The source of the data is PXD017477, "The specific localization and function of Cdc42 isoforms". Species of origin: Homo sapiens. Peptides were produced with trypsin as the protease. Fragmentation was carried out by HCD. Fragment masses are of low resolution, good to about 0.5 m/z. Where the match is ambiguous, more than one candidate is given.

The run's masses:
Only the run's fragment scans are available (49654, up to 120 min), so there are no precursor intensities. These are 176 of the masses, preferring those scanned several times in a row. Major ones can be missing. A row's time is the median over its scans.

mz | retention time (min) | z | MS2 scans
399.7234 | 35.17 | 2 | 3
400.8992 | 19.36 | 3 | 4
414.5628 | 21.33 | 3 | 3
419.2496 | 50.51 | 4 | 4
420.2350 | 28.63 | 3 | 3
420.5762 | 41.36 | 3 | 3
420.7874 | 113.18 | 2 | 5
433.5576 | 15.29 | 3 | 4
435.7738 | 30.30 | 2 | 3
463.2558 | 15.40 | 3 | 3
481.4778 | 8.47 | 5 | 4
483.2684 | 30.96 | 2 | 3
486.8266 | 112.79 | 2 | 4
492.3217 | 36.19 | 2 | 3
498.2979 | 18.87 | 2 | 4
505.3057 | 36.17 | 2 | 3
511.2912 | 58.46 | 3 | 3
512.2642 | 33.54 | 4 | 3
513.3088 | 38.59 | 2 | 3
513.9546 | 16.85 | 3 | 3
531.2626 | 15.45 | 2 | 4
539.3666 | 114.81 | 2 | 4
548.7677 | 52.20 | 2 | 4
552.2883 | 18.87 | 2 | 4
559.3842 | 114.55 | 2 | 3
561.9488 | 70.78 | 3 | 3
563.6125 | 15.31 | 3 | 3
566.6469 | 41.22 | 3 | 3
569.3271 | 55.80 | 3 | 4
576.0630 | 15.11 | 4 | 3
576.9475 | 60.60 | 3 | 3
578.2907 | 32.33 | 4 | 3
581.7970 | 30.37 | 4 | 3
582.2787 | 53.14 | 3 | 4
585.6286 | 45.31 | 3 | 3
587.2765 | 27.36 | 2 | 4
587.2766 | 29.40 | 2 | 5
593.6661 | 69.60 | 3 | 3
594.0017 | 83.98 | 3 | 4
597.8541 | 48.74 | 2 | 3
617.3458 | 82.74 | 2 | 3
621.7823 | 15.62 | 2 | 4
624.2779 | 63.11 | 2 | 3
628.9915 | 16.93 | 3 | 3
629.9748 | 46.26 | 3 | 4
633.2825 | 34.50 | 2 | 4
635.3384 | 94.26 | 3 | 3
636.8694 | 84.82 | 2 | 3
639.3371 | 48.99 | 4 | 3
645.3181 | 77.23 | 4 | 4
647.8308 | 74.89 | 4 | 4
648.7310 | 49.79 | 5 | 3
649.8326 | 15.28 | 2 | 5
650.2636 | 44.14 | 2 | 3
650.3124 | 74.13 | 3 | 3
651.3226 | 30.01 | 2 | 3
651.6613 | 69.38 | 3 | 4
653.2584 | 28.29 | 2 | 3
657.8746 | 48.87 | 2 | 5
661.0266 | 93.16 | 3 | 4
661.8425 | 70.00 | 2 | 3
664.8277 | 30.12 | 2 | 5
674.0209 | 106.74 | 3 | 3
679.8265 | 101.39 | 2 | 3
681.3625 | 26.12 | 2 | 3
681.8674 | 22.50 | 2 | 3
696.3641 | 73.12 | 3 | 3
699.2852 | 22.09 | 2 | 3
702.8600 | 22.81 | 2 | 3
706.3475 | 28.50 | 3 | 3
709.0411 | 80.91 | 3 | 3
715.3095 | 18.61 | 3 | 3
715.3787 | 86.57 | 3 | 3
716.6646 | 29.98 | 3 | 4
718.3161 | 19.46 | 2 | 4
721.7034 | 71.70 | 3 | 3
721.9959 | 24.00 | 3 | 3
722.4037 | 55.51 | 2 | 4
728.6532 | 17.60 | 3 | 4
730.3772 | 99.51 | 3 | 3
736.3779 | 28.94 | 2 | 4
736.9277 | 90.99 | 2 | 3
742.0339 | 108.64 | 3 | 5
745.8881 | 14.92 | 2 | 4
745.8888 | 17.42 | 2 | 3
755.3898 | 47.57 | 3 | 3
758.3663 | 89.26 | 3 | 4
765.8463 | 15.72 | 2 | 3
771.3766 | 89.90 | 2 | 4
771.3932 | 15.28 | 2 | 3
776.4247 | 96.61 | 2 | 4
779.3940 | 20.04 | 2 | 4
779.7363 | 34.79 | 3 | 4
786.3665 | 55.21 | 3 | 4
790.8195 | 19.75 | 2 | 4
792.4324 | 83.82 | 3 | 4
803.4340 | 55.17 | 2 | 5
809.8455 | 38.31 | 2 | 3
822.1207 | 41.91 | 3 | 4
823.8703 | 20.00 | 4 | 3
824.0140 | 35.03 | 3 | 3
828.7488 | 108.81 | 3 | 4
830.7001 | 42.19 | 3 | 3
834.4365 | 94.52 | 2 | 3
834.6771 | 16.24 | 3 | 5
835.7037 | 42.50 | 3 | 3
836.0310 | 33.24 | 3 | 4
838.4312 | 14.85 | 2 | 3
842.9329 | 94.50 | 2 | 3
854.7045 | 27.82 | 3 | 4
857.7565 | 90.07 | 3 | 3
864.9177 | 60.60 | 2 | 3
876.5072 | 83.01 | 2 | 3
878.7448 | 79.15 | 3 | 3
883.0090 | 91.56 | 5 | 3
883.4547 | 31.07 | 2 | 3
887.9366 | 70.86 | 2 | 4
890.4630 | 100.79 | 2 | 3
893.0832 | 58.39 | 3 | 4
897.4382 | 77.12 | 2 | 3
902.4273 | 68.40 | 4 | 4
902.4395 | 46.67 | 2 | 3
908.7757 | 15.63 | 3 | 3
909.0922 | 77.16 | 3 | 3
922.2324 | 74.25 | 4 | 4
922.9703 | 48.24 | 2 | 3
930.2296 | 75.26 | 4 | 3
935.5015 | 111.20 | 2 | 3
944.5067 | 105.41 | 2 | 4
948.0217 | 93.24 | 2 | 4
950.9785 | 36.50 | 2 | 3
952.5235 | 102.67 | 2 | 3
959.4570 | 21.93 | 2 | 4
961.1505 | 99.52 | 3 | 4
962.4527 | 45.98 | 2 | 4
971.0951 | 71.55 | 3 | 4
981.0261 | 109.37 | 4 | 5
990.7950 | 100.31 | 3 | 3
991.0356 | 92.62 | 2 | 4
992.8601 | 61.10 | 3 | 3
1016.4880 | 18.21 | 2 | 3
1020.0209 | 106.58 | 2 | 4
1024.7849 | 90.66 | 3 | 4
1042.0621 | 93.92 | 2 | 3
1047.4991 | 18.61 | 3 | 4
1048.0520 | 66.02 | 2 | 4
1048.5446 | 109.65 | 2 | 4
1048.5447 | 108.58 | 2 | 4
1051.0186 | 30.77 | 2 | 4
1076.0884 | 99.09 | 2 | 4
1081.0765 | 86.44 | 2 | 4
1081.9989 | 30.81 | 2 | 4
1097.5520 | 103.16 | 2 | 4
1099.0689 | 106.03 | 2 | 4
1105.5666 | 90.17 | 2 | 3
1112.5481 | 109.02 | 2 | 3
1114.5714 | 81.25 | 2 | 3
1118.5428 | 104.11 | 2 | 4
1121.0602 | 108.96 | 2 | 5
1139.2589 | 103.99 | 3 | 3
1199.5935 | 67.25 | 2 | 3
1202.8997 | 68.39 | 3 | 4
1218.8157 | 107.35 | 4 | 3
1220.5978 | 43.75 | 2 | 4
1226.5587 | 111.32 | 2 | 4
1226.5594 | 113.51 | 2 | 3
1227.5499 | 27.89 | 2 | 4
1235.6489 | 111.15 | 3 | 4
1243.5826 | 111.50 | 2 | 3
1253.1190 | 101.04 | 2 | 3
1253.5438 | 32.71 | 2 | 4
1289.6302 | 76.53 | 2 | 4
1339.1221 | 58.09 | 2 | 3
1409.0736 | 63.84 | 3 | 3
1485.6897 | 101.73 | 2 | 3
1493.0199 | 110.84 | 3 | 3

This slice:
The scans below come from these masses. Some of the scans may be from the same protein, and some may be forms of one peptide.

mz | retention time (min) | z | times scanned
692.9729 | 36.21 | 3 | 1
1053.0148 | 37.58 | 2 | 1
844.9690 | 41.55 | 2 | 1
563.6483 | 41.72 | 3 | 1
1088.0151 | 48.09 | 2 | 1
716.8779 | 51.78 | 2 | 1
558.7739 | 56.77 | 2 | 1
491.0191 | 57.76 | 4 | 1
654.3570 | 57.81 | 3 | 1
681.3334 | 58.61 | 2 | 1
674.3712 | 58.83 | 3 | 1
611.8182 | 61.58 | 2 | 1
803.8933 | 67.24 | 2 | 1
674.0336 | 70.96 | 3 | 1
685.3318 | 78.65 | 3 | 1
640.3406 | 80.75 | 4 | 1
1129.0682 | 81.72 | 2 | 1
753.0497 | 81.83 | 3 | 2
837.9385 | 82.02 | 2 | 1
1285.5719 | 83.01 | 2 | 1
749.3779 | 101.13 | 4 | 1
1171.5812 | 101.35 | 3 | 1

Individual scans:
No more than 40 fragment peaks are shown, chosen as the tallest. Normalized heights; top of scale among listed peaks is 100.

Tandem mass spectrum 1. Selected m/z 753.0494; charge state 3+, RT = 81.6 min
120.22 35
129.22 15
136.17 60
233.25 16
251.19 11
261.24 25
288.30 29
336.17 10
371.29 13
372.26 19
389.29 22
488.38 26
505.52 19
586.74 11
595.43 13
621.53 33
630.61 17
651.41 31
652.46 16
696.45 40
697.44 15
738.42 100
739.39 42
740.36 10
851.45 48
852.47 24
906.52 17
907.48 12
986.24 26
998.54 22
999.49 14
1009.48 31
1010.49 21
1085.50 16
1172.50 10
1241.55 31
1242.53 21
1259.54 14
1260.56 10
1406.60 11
Sequence: LSGSHLTPLCYSFISYVQNK (confidence 90%)
Annotation: 120.22 is F immonium, 129.22 is y1-H2O, 136.17 is Y immonium, 261.24 is y2, 371.29 is y3-H2O, 372.26 is y3-NH3, 389.29 is y3, 488.38 is y4, 505.52 is b10++, 586.74 is b11++, 595.43 is b6, 621.53 is b12-H2O++, 630.61 is b12++, 651.41 is y5, 652.46 is y5 13C, 696.45 is b7, 697.44 is b7 13C, 738.42 is y6, 739.39 is y6 13C, 851.45 is y7, 852.47 is y7 13C, 906.52 is b9, 907.48 is b9 13C, 998.54 is y8, 999.49 is y8 13C, 1009.48 is b10, 1010.49 is b10 13C, 1085.50 is y9, 1172.50 is b11, 1259.54 is b12, 1260.56 is b12 13C, 1406.60 is b13

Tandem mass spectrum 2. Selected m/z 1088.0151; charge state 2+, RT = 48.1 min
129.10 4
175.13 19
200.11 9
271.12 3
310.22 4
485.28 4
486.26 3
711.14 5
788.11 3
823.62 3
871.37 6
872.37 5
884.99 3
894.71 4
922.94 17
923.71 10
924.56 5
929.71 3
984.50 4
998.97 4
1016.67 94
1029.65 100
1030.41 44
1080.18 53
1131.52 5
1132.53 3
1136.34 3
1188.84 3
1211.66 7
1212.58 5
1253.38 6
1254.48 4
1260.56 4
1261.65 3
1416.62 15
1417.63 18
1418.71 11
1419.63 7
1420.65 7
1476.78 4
Sequence: no reliable match

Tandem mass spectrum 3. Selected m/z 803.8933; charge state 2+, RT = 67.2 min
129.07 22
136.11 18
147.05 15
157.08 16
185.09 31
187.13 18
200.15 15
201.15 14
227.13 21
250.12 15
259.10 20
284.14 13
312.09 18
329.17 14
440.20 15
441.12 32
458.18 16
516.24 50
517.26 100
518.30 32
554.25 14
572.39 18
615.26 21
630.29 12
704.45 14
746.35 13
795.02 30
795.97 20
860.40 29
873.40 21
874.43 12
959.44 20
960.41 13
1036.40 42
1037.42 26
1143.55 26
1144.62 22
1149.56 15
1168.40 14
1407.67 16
Sequence: QAEEIYENIPGLCK (confidence 90%)
Annotation: 129.07 is y1-H2O, 136.11 is Y immonium, 147.05 is y1, 200.15 is b2, 250.12 is y2, 312.09 is b3-NH3, 329.17 is b3, 440.20 is b4-H2O, 441.12 is b4-NH3, 458.18 is b4, 517.26 is y5, 518.30 is y5 13C, 554.25 is b5-NH3, 630.29 is y6, 704.45 is y12++, 795.02 is parent-H2O++, 873.40 is y8, 874.43 is y8 13C, 959.44 is b8-H2O, 1036.40 is y9, 1037.42 is y9 13C, 1149.56 is y10, 1407.67 is y12

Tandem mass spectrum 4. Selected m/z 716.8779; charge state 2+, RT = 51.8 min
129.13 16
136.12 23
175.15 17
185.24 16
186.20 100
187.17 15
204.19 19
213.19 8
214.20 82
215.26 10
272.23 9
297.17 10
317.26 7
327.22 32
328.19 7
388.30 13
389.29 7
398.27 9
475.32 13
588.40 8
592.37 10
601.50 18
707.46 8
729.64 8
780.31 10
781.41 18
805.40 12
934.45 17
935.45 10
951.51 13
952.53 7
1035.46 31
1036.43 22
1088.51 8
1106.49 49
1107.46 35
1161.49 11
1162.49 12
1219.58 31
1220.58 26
Sequence: NVIATENCISAIGK (confidence 90%)
Annotation: 129.13 is y1-H2O, 186.20 is a2, 204.19 is y2, 214.20 is b2, 317.26 is y3, 327.22 is b3, 388.30 is y4, 398.27 is b4, 475.32 is y5, 588.40 is y6, 601.50 is y12-H2O++, 805.40 is y8, 934.45 is y9, 935.45 is y9 13C, 1035.46 is y10, 1036.43 is y10 13C, 1106.49 is y11, 1107.46 is y11 13C, 1219.58 is y12, 1220.58 is y12 13C

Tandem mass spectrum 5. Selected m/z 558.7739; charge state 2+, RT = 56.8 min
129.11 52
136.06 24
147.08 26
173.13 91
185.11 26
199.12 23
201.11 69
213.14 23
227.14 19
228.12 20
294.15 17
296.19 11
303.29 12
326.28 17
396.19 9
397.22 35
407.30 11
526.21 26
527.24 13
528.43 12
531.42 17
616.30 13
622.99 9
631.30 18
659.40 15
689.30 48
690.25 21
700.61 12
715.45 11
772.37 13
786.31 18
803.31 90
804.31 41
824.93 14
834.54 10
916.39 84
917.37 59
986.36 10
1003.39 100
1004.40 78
Sequence: LSLNYECFK (confidence 90%)
Annotation: 129.11 is y1-H2O, 136.06 is Y immonium, 147.08 is y1, 173.13 is a2, 201.11 is b2, 294.15 is y2, 296.19 is b3-H2O, 397.22 is y3, 526.21 is y4, 689.30 is y5, 690.25 is y5 13C, 786.31 is y6-NH3, 803.31 is y6, 804.31 is y6 13C, 916.39 is y7, 917.37 is y7 13C, 986.36 is y8-NH3, 1003.39 is y8, 1004.40 is y8 13C

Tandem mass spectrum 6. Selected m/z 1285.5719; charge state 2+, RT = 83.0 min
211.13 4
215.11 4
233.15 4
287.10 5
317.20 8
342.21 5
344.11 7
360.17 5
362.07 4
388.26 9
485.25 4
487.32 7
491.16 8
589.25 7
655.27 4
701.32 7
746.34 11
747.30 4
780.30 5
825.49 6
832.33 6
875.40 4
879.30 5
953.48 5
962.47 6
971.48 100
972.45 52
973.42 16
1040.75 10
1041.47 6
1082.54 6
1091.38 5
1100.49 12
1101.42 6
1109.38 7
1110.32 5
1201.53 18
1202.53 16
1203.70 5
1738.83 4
Sequence: unknown

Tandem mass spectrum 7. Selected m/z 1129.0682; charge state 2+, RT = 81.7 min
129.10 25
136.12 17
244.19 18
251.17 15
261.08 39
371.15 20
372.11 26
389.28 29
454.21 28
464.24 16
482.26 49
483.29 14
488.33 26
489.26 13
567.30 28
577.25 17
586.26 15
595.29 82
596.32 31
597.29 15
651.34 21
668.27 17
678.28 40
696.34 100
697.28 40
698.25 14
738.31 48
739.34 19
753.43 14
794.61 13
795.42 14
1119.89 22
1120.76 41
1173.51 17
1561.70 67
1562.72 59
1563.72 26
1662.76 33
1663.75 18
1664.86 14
The same neutral mass as scan 1, at another charge and at about the same time. Shared peaks include that scan's b6, b7, y2, y3, y4, y5 and y6.
Sequence: LSGSHLTPLCYSFISYVQNK (confidence 90%)
Annotation: 129.10 is y1-H2O, 136.12 is Y immonium, 244.19 is y2-NH3, 261.08 is y2, 371.15 is y3-H2O, 372.11 is y3-NH3, 389.28 is y3, 454.21 is a5, 464.24 is b5-H2O, 482.26 is b5, 483.29 is b5 13C, 488.33 is y4, 567.30 is a6, 577.25 is b6-H2O, 595.29 is b6, 596.32 is b6 13C, 651.34 is y5, 668.27 is a7, 678.28 is b7-H2O, 696.34 is b7, 697.28 is b7 13C, 738.31 is y6, 739.34 is y6 13C, 1119.89 is parent-H2O++, 1561.70 is y13, 1562.72 is y13 13C, 1662.76 is y14, 1663.75 is y14 13C

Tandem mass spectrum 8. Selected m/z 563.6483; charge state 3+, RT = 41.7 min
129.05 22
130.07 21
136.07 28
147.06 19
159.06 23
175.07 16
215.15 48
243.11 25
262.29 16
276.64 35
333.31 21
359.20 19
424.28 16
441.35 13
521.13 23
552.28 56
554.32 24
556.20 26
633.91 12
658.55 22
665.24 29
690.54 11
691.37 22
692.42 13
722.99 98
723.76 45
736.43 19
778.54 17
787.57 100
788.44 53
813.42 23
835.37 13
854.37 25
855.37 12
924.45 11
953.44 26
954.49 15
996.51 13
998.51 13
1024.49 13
Sequence: ARPVQIAVYHMLYK (confidence 99%)
Annotation: 129.05 is y1-H2O, 136.07 is Y immonium, 147.06 is y1, 276.64 is b5++, 333.31 is b6++, 424.28 is b4, 552.28 is b5, 554.32 is y4, 633.91 is b11++, 665.24 is b6, 690.54 is b12++, 691.37 is y5, 736.43 is b7, 835.37 is b8, 854.37 is y6, 855.37 is y6 13C, 953.44 is y7, 954.49 is y7 13C, 998.51 is b9, 1024.49 is y8

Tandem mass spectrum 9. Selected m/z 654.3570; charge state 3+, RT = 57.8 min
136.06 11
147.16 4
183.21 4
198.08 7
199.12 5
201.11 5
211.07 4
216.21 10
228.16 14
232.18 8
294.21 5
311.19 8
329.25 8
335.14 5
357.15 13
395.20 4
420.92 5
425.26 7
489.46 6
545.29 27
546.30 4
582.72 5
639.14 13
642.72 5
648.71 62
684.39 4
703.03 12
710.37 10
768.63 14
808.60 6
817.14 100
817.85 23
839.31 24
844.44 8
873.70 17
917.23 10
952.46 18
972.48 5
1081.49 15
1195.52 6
Sequence: QSLPMQWLHRPLLEGR (confidence 99%)
Annotation: 198.08 is b2-H2O, 216.21 is b2, 232.18 is y2, 294.21 is y5++, 311.19 is b3-H2O, 329.25 is b3, 489.46 is y8++, 545.29 is y13+++, 582.72 is y14+++, 639.14 is y10++, 648.71 is parent-H2O+++, 684.39 is y6, 703.03 is y11++, 768.63 is y12++, 817.14 is y13++, 873.70 is y14++, 917.23 is y15++

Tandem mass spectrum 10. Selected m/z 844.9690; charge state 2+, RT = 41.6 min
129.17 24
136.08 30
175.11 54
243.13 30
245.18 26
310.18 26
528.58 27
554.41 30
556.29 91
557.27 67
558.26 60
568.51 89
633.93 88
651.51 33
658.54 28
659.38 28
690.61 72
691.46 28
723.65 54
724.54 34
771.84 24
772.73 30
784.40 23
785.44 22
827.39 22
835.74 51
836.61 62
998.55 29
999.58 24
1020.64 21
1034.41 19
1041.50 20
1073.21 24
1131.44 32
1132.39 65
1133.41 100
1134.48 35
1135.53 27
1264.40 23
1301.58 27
The same neutral mass as scan 8, in a different charge state and at about the same time. Shared peaks include that scan's b9, b12++ and y4.
Sequence: ARPVQIAVYHMLYK (confidence 90%)
Annotation: 129.17 is y1-H2O, 136.08 is Y immonium, 310.18 is y2, 554.41 is y4, 568.51 is b10++, 690.61 is b12++, 998.55 is b9

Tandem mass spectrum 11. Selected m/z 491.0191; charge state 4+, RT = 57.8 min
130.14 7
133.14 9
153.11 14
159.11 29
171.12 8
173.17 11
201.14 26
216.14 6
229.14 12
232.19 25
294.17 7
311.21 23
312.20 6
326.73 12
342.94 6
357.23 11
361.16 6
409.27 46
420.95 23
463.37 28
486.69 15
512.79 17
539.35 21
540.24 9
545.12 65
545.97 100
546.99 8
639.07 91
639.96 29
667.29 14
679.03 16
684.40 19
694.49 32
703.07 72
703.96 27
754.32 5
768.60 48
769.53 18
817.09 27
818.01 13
The same neutral mass as scan 9, in a different charge state and at about the same time. The peaks in common include that scan's y2, y5++, y6, y10++, y11++, y12++, y13++ and y13+++.
Sequence: QSLPMQWLHRPLLEGR (confidence 99%)
Annotation: 159.11 is W immonium, 216.14 is b2, 232.19 is y2, 294.17 is y5++, 311.21 is b3-H2O, 326.73 is y8+++, 361.16 is y3, 409.27 is b4-NH3, 486.69 is parent-H2O++++, 512.79 is y12+++, 539.35 is b5-H2O or y13-H2O+++, 545.12 is y13+++, 545.97 is y9++, 639.07 is y10++, 667.29 is b6-H2O or y6-NH3, 679.03 is b11-H2O++, 684.40 is y6, 703.07 is y11++, 768.60 is y12++, 817.09 is y13++

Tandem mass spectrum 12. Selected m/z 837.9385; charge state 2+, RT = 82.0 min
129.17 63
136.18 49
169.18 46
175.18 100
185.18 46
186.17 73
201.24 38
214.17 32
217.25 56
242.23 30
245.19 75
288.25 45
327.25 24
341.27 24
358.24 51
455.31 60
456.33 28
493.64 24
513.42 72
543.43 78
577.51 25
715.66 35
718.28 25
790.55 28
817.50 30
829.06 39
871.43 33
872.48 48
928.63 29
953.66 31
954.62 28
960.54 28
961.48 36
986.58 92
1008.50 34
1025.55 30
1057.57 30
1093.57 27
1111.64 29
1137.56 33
Sequence: LMLYEGFYDVLRR (confidence 99%)
Annotation: 136.18 is Y immonium, 175.18 is y1, 217.25 is a2, 245.19 is b2, 341.27 is b3-NH3, 358.24 is b3, 513.42 is y8++, 543.43 is y4, 829.06 is parent-H2O++, 1025.55 is y8

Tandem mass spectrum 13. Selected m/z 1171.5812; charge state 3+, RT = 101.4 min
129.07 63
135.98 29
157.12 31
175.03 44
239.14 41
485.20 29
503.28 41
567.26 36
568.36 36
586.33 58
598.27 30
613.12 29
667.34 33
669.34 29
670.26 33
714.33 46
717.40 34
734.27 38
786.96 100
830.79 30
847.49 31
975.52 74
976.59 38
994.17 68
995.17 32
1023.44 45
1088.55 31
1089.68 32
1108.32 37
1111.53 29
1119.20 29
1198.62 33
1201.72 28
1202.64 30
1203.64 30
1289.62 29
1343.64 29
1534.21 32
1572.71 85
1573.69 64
Sequence: LLQDSLGGNSHTLMIACVSPADSNLEETLNTLR (confidence 90%)
Annotation: 157.12 is y1-H2O, 175.03 is y1, 485.20 is y4-H2O, 503.28 is y4, 598.27 is y5-H2O, 669.34 is b13++, 670.26 is b6, 717.40 is y6, 734.27 is b14++, 786.96 is y14++, 830.79 is y15++, 975.52 is y8, 976.59 is y8 13C, 1023.44 is y19++, 1088.55 is y9, 1202.64 is y10, 1289.62 is y11, 1572.71 is y14, 1573.69 is y14 13C

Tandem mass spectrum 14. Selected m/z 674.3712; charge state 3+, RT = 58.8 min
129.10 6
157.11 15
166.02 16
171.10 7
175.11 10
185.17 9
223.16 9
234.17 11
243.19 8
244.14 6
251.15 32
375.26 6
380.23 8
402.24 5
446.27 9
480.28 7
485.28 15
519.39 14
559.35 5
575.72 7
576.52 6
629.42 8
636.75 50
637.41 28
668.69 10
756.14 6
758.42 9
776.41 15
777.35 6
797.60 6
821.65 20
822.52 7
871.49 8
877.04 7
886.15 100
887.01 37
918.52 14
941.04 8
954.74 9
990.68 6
Sequence: IHEMIRQEILEQVLNR (confidence 99%)
Annotation: 157.11 is y1-H2O, 175.11 is y1, 223.16 is a2, 234.17 is b2-NH3, 251.15 is b2, 380.23 is b3, 402.24 is y3, 519.39 is b8++, 575.72 is b9++, 629.42 is y5, 636.75 is y15+++, 668.69 is parent-H2O+++, 756.14 is y12++, 758.42 is y6, 821.65 is y13++, 871.49 is y7, 877.04 is y14-H2O++, 886.15 is y14++, 954.74 is y15++

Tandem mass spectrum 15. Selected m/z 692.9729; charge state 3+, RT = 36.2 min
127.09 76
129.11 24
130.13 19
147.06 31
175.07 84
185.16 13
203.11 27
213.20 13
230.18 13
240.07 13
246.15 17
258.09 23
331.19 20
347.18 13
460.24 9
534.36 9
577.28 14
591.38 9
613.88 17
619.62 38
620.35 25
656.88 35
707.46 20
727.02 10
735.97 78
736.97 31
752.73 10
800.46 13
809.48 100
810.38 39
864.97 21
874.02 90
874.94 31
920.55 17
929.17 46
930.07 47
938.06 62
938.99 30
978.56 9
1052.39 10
Sequence: AMQEFGTMCTERDTETVK (confidence 90%)
Annotation: 129.11 is y1-H2O, 147.06 is y1, 175.07 is a2, 185.16 is b2-H2O, 203.11 is b2, 246.15 is y2, 331.19 is b3, 347.18 is y3, 460.24 is b4, 577.28 is y5, 591.38 is y10++, 656.88 is y11++, 707.46 is y12++, 727.02 is y13-H2O++, 735.97 is y13++, 800.46 is y14-H2O++, 809.48 is y14++, 864.97 is y15-H2O++, 874.02 is y15++, 938.06 is y16++

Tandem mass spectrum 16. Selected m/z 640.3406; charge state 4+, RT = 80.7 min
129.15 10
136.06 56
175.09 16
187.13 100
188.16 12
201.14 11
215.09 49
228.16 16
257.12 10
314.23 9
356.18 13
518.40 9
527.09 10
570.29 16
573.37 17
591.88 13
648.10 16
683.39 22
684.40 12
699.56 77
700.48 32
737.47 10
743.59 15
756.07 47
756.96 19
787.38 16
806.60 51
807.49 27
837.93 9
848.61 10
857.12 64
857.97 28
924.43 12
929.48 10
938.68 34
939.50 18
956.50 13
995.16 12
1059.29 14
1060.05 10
Sequence: TLVQQLYTTLCIEQHQLNKER (confidence 90%)
Annotation: 136.06 is Y immonium, 175.09 is y1, 187.13 is a2, 215.09 is b2, 314.23 is b3, 570.29 is b5, 648.10 is y10++, 683.39 is b6, 684.40 is b6 13C, 699.56 is y11++, 756.07 is y12++, 787.38 is y6, 806.60 is y13++, 857.12 is y14++, 924.43 is y7, 929.48 is b8-H2O or y15-H2O++, 938.68 is y15++, 995.16 is y16++, 1059.29 is y17++

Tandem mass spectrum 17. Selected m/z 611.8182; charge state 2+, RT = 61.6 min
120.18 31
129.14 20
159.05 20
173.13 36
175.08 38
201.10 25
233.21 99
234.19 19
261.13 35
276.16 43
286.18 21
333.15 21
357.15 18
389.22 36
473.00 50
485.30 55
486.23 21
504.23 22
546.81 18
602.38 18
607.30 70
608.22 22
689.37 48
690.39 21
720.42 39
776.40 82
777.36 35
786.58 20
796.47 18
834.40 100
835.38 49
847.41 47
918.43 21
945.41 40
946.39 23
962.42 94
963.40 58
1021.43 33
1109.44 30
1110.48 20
Sequence: IFQNLCDITR (confidence 90%)
Annotation: 120.18 is F immonium, 175.08 is y1, 233.21 is a2, 261.13 is b2, 276.16 is y2, 389.22 is y3 or b3, 485.30 is b4-H2O, 504.23 is y4, 607.30 is y5, 608.22 is y5 13C, 720.42 is y6, 834.40 is y7, 835.38 is y7 13C, 962.42 is y8, 963.40 is y8 13C, 1109.44 is y9, 1110.48 is y9 13C

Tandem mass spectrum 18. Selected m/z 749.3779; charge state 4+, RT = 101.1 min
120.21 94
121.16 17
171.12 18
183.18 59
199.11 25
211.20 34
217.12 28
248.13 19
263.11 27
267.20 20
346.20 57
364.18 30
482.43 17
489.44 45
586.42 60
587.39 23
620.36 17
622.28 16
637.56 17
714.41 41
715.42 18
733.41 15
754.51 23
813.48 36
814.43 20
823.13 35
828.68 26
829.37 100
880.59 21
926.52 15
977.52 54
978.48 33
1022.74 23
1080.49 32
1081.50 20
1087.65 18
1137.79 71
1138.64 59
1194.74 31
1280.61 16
Sequence: ESFFPLTEGNLHTIQSLCPFLSKEEK (confidence 90%)
Annotation: 120.21 is F immonium, 199.11 is b2-H2O, 217.12 is b2, 267.20 is y4++, 346.20 is b3-H2O, 364.18 is b3, 489.44 is y8++, 620.36 is y5, 733.41 is y6, 880.59 is y7 or y15++, 977.52 is y8, 978.48 is y8 13C, 1022.74 is y18++, 1080.49 is y9, 1081.50 is y9 13C, 1137.79 is y20++, 1280.61 is y11

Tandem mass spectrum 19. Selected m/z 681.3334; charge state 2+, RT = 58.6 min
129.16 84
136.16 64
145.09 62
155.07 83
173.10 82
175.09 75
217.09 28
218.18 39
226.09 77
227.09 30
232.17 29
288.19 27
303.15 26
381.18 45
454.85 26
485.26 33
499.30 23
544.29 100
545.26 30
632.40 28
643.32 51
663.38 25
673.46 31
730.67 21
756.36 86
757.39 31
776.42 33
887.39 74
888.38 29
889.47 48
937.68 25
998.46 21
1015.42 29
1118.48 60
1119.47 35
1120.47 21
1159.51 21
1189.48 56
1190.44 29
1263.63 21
Sequence: ATACQMLVYYAK (confidence 90%)
Annotation: 129.16 is y1-H2O, 136.16 is Y immonium, 145.09 is a2, 155.07 is b2-H2O, 173.10 is b2, 218.18 is y2, 226.09 is b3-H2O, 381.18 is y3, 544.29 is y4, 545.26 is y4 13C, 643.32 is y5, 756.36 is y6, 757.39 is y6 13C, 887.39 is y7, 888.38 is y7 13C, 998.46 is y8-NH3, 1015.42 is y8, 1118.48 is y9, 1119.47 is y9 13C, 1189.48 is y10, 1190.44 is y10 13C

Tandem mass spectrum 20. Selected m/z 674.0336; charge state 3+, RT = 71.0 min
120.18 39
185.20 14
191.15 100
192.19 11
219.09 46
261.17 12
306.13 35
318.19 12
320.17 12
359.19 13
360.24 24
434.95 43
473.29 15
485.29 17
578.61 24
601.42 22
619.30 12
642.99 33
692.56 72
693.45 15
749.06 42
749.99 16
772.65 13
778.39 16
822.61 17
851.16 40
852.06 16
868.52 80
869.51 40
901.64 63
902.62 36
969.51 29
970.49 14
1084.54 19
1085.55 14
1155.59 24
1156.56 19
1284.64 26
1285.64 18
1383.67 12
Sequence: AFTGFIVEADTPGIQIGRK (confidence 99%)
Annotation: 120.18 is F immonium, 191.15 is a2, 219.09 is b2, 320.17 is b3, 359.19 is b4-H2O, 360.24 is y3, 434.95 is y8++, 473.29 is y4, 485.29 is y9++, 578.61 is y11++, 601.42 is y5, 619.30 is b6-H2O, 642.99 is y12++, 692.56 is y13++, 749.06 is y14++, 822.61 is y15++, 851.16 is y16++, 868.52 is y8, 869.51 is y8 13C, 901.64 is y17++, 969.51 is y9, 970.49 is y9 13C, 1084.54 is y10, 1085.55 is y10 13C, 1155.59 is y11, 1156.56 is y11 13C, 1284.64 is y12, 1285.64 is y12 13C, 1383.67 is y13

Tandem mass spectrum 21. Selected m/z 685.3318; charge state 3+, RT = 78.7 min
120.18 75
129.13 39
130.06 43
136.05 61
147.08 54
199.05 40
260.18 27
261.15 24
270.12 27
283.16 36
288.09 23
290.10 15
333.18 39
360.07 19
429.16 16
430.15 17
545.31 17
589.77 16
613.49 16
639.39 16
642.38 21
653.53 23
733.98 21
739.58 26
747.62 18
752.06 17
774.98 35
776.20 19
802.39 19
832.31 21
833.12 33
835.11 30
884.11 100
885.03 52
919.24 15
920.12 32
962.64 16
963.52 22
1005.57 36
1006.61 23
Sequence: [+42.0106]-SSACDAGDHYPLHLLVWK (confidence 90%)
Annotation: 129.13 is y1-H2O, 130.06 is b1, 136.05 is Y immonium, 147.08 is y1, 199.05 is b2-H2O, 260.18 is a3, 270.12 is b3-H2O, 288.09 is b3, 333.18 is y2, 545.31 is y4, 589.77 is y15+++, 613.49 is y16+++, 642.38 is y17+++, 653.53 is y10++, 739.58 is y12++, 774.98 is y13++, 832.31 is y14++, 884.11 is y15++, 919.24 is y16++, 1005.57 is y8, 1006.61 is y8 13C

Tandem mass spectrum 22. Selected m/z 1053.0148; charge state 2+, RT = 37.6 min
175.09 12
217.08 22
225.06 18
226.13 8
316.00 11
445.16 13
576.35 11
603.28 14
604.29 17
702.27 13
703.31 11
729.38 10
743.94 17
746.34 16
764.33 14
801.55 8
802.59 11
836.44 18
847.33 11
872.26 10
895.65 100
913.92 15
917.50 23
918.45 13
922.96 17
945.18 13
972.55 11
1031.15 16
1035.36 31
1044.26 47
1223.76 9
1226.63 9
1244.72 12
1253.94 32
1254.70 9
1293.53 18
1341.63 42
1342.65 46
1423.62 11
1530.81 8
Sequence: SHGYMSTPPPVKEYLQDR (confidence 90%)
Annotation: 175.09 is y1, 225.06 is b2, 445.16 is b4, 576.35 is b5, 746.34 is b7-H2O, 764.33 is b7, 1044.26 is parent-H2O++, 1226.63 is y10-H2O, 1244.72 is y10, 1341.63 is y11

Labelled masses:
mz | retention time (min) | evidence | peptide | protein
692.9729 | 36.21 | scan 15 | AMQEFGTMCTERDTETVK | LTN1
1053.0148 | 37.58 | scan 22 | SHGYMSTPPPVKEYLQDR | FAM210A
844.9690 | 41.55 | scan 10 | ARPVQIAVYHMLYK | LTN1
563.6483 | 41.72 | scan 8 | ARPVQIAVYHMLYK | LTN1
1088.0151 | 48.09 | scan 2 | not assigned | -
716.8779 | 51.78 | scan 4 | NVIATENCISAIGK | RANBP6
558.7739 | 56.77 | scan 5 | LSLNYECFK | LTN1
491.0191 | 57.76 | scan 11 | QSLPMQWLHRPLLEGR | LTN1
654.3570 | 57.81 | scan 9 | QSLPMQWLHRPLLEGR | LTN1
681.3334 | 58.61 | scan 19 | ATACQMLVYYAK | RANBP6
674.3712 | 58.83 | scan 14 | IHEMIRQEILEQVLNR | FANCI
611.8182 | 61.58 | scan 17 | IFQNLCDITR | FANCI
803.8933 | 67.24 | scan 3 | QAEEIYENIPGLCK | RANBP6
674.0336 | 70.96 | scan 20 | AFTGFIVEADTPGIQIGRK | ACADM
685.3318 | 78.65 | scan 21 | [+42.0106]-SSACDAGDHYPLHLLVWK | ANKRD13A
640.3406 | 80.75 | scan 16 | TLVQQLYTTLCIEQHQLNKER | MCU
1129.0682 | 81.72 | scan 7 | LSGSHLTPLCYSFISYVQNK | FANCI
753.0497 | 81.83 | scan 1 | LSGSHLTPLCYSFISYVQNK | FANCI
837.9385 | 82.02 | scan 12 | LMLYEGFYDVLRR | FANCI
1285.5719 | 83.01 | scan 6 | not assigned | -
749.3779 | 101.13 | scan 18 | ESFFPLTEGNLHTIQSLCPFLSKEEK | LTN1
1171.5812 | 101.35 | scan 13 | LLQDSLGGNSHTLMIACVSPADSNLEETLNTLR | KIF4A

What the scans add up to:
- Scans 1, 7, 12, 14 and 17: 4 peptides of Fanconi anemia group I protein (FANCI, Q9NVI1). These scans cover residues 432-447, 603-615, 870-879 and 1200-1219 of its 1328 residues.
- Scans 3, 4 and 19: 3 peptides of Ran-binding protein 6 (RANBP6, O60518). These scans cover residues 36-49, 687-698 and 973-986 of its 1105 residues.
- Scans 5, 8, 9, 10, 11, 15 and 18: 5 peptides of E3 ubiquitin-protein ligase listerin (LTN1, O94822). These scans cover residues 83-100, 959-983, 1114-1139 and 1394-1407 of its 1766 residues.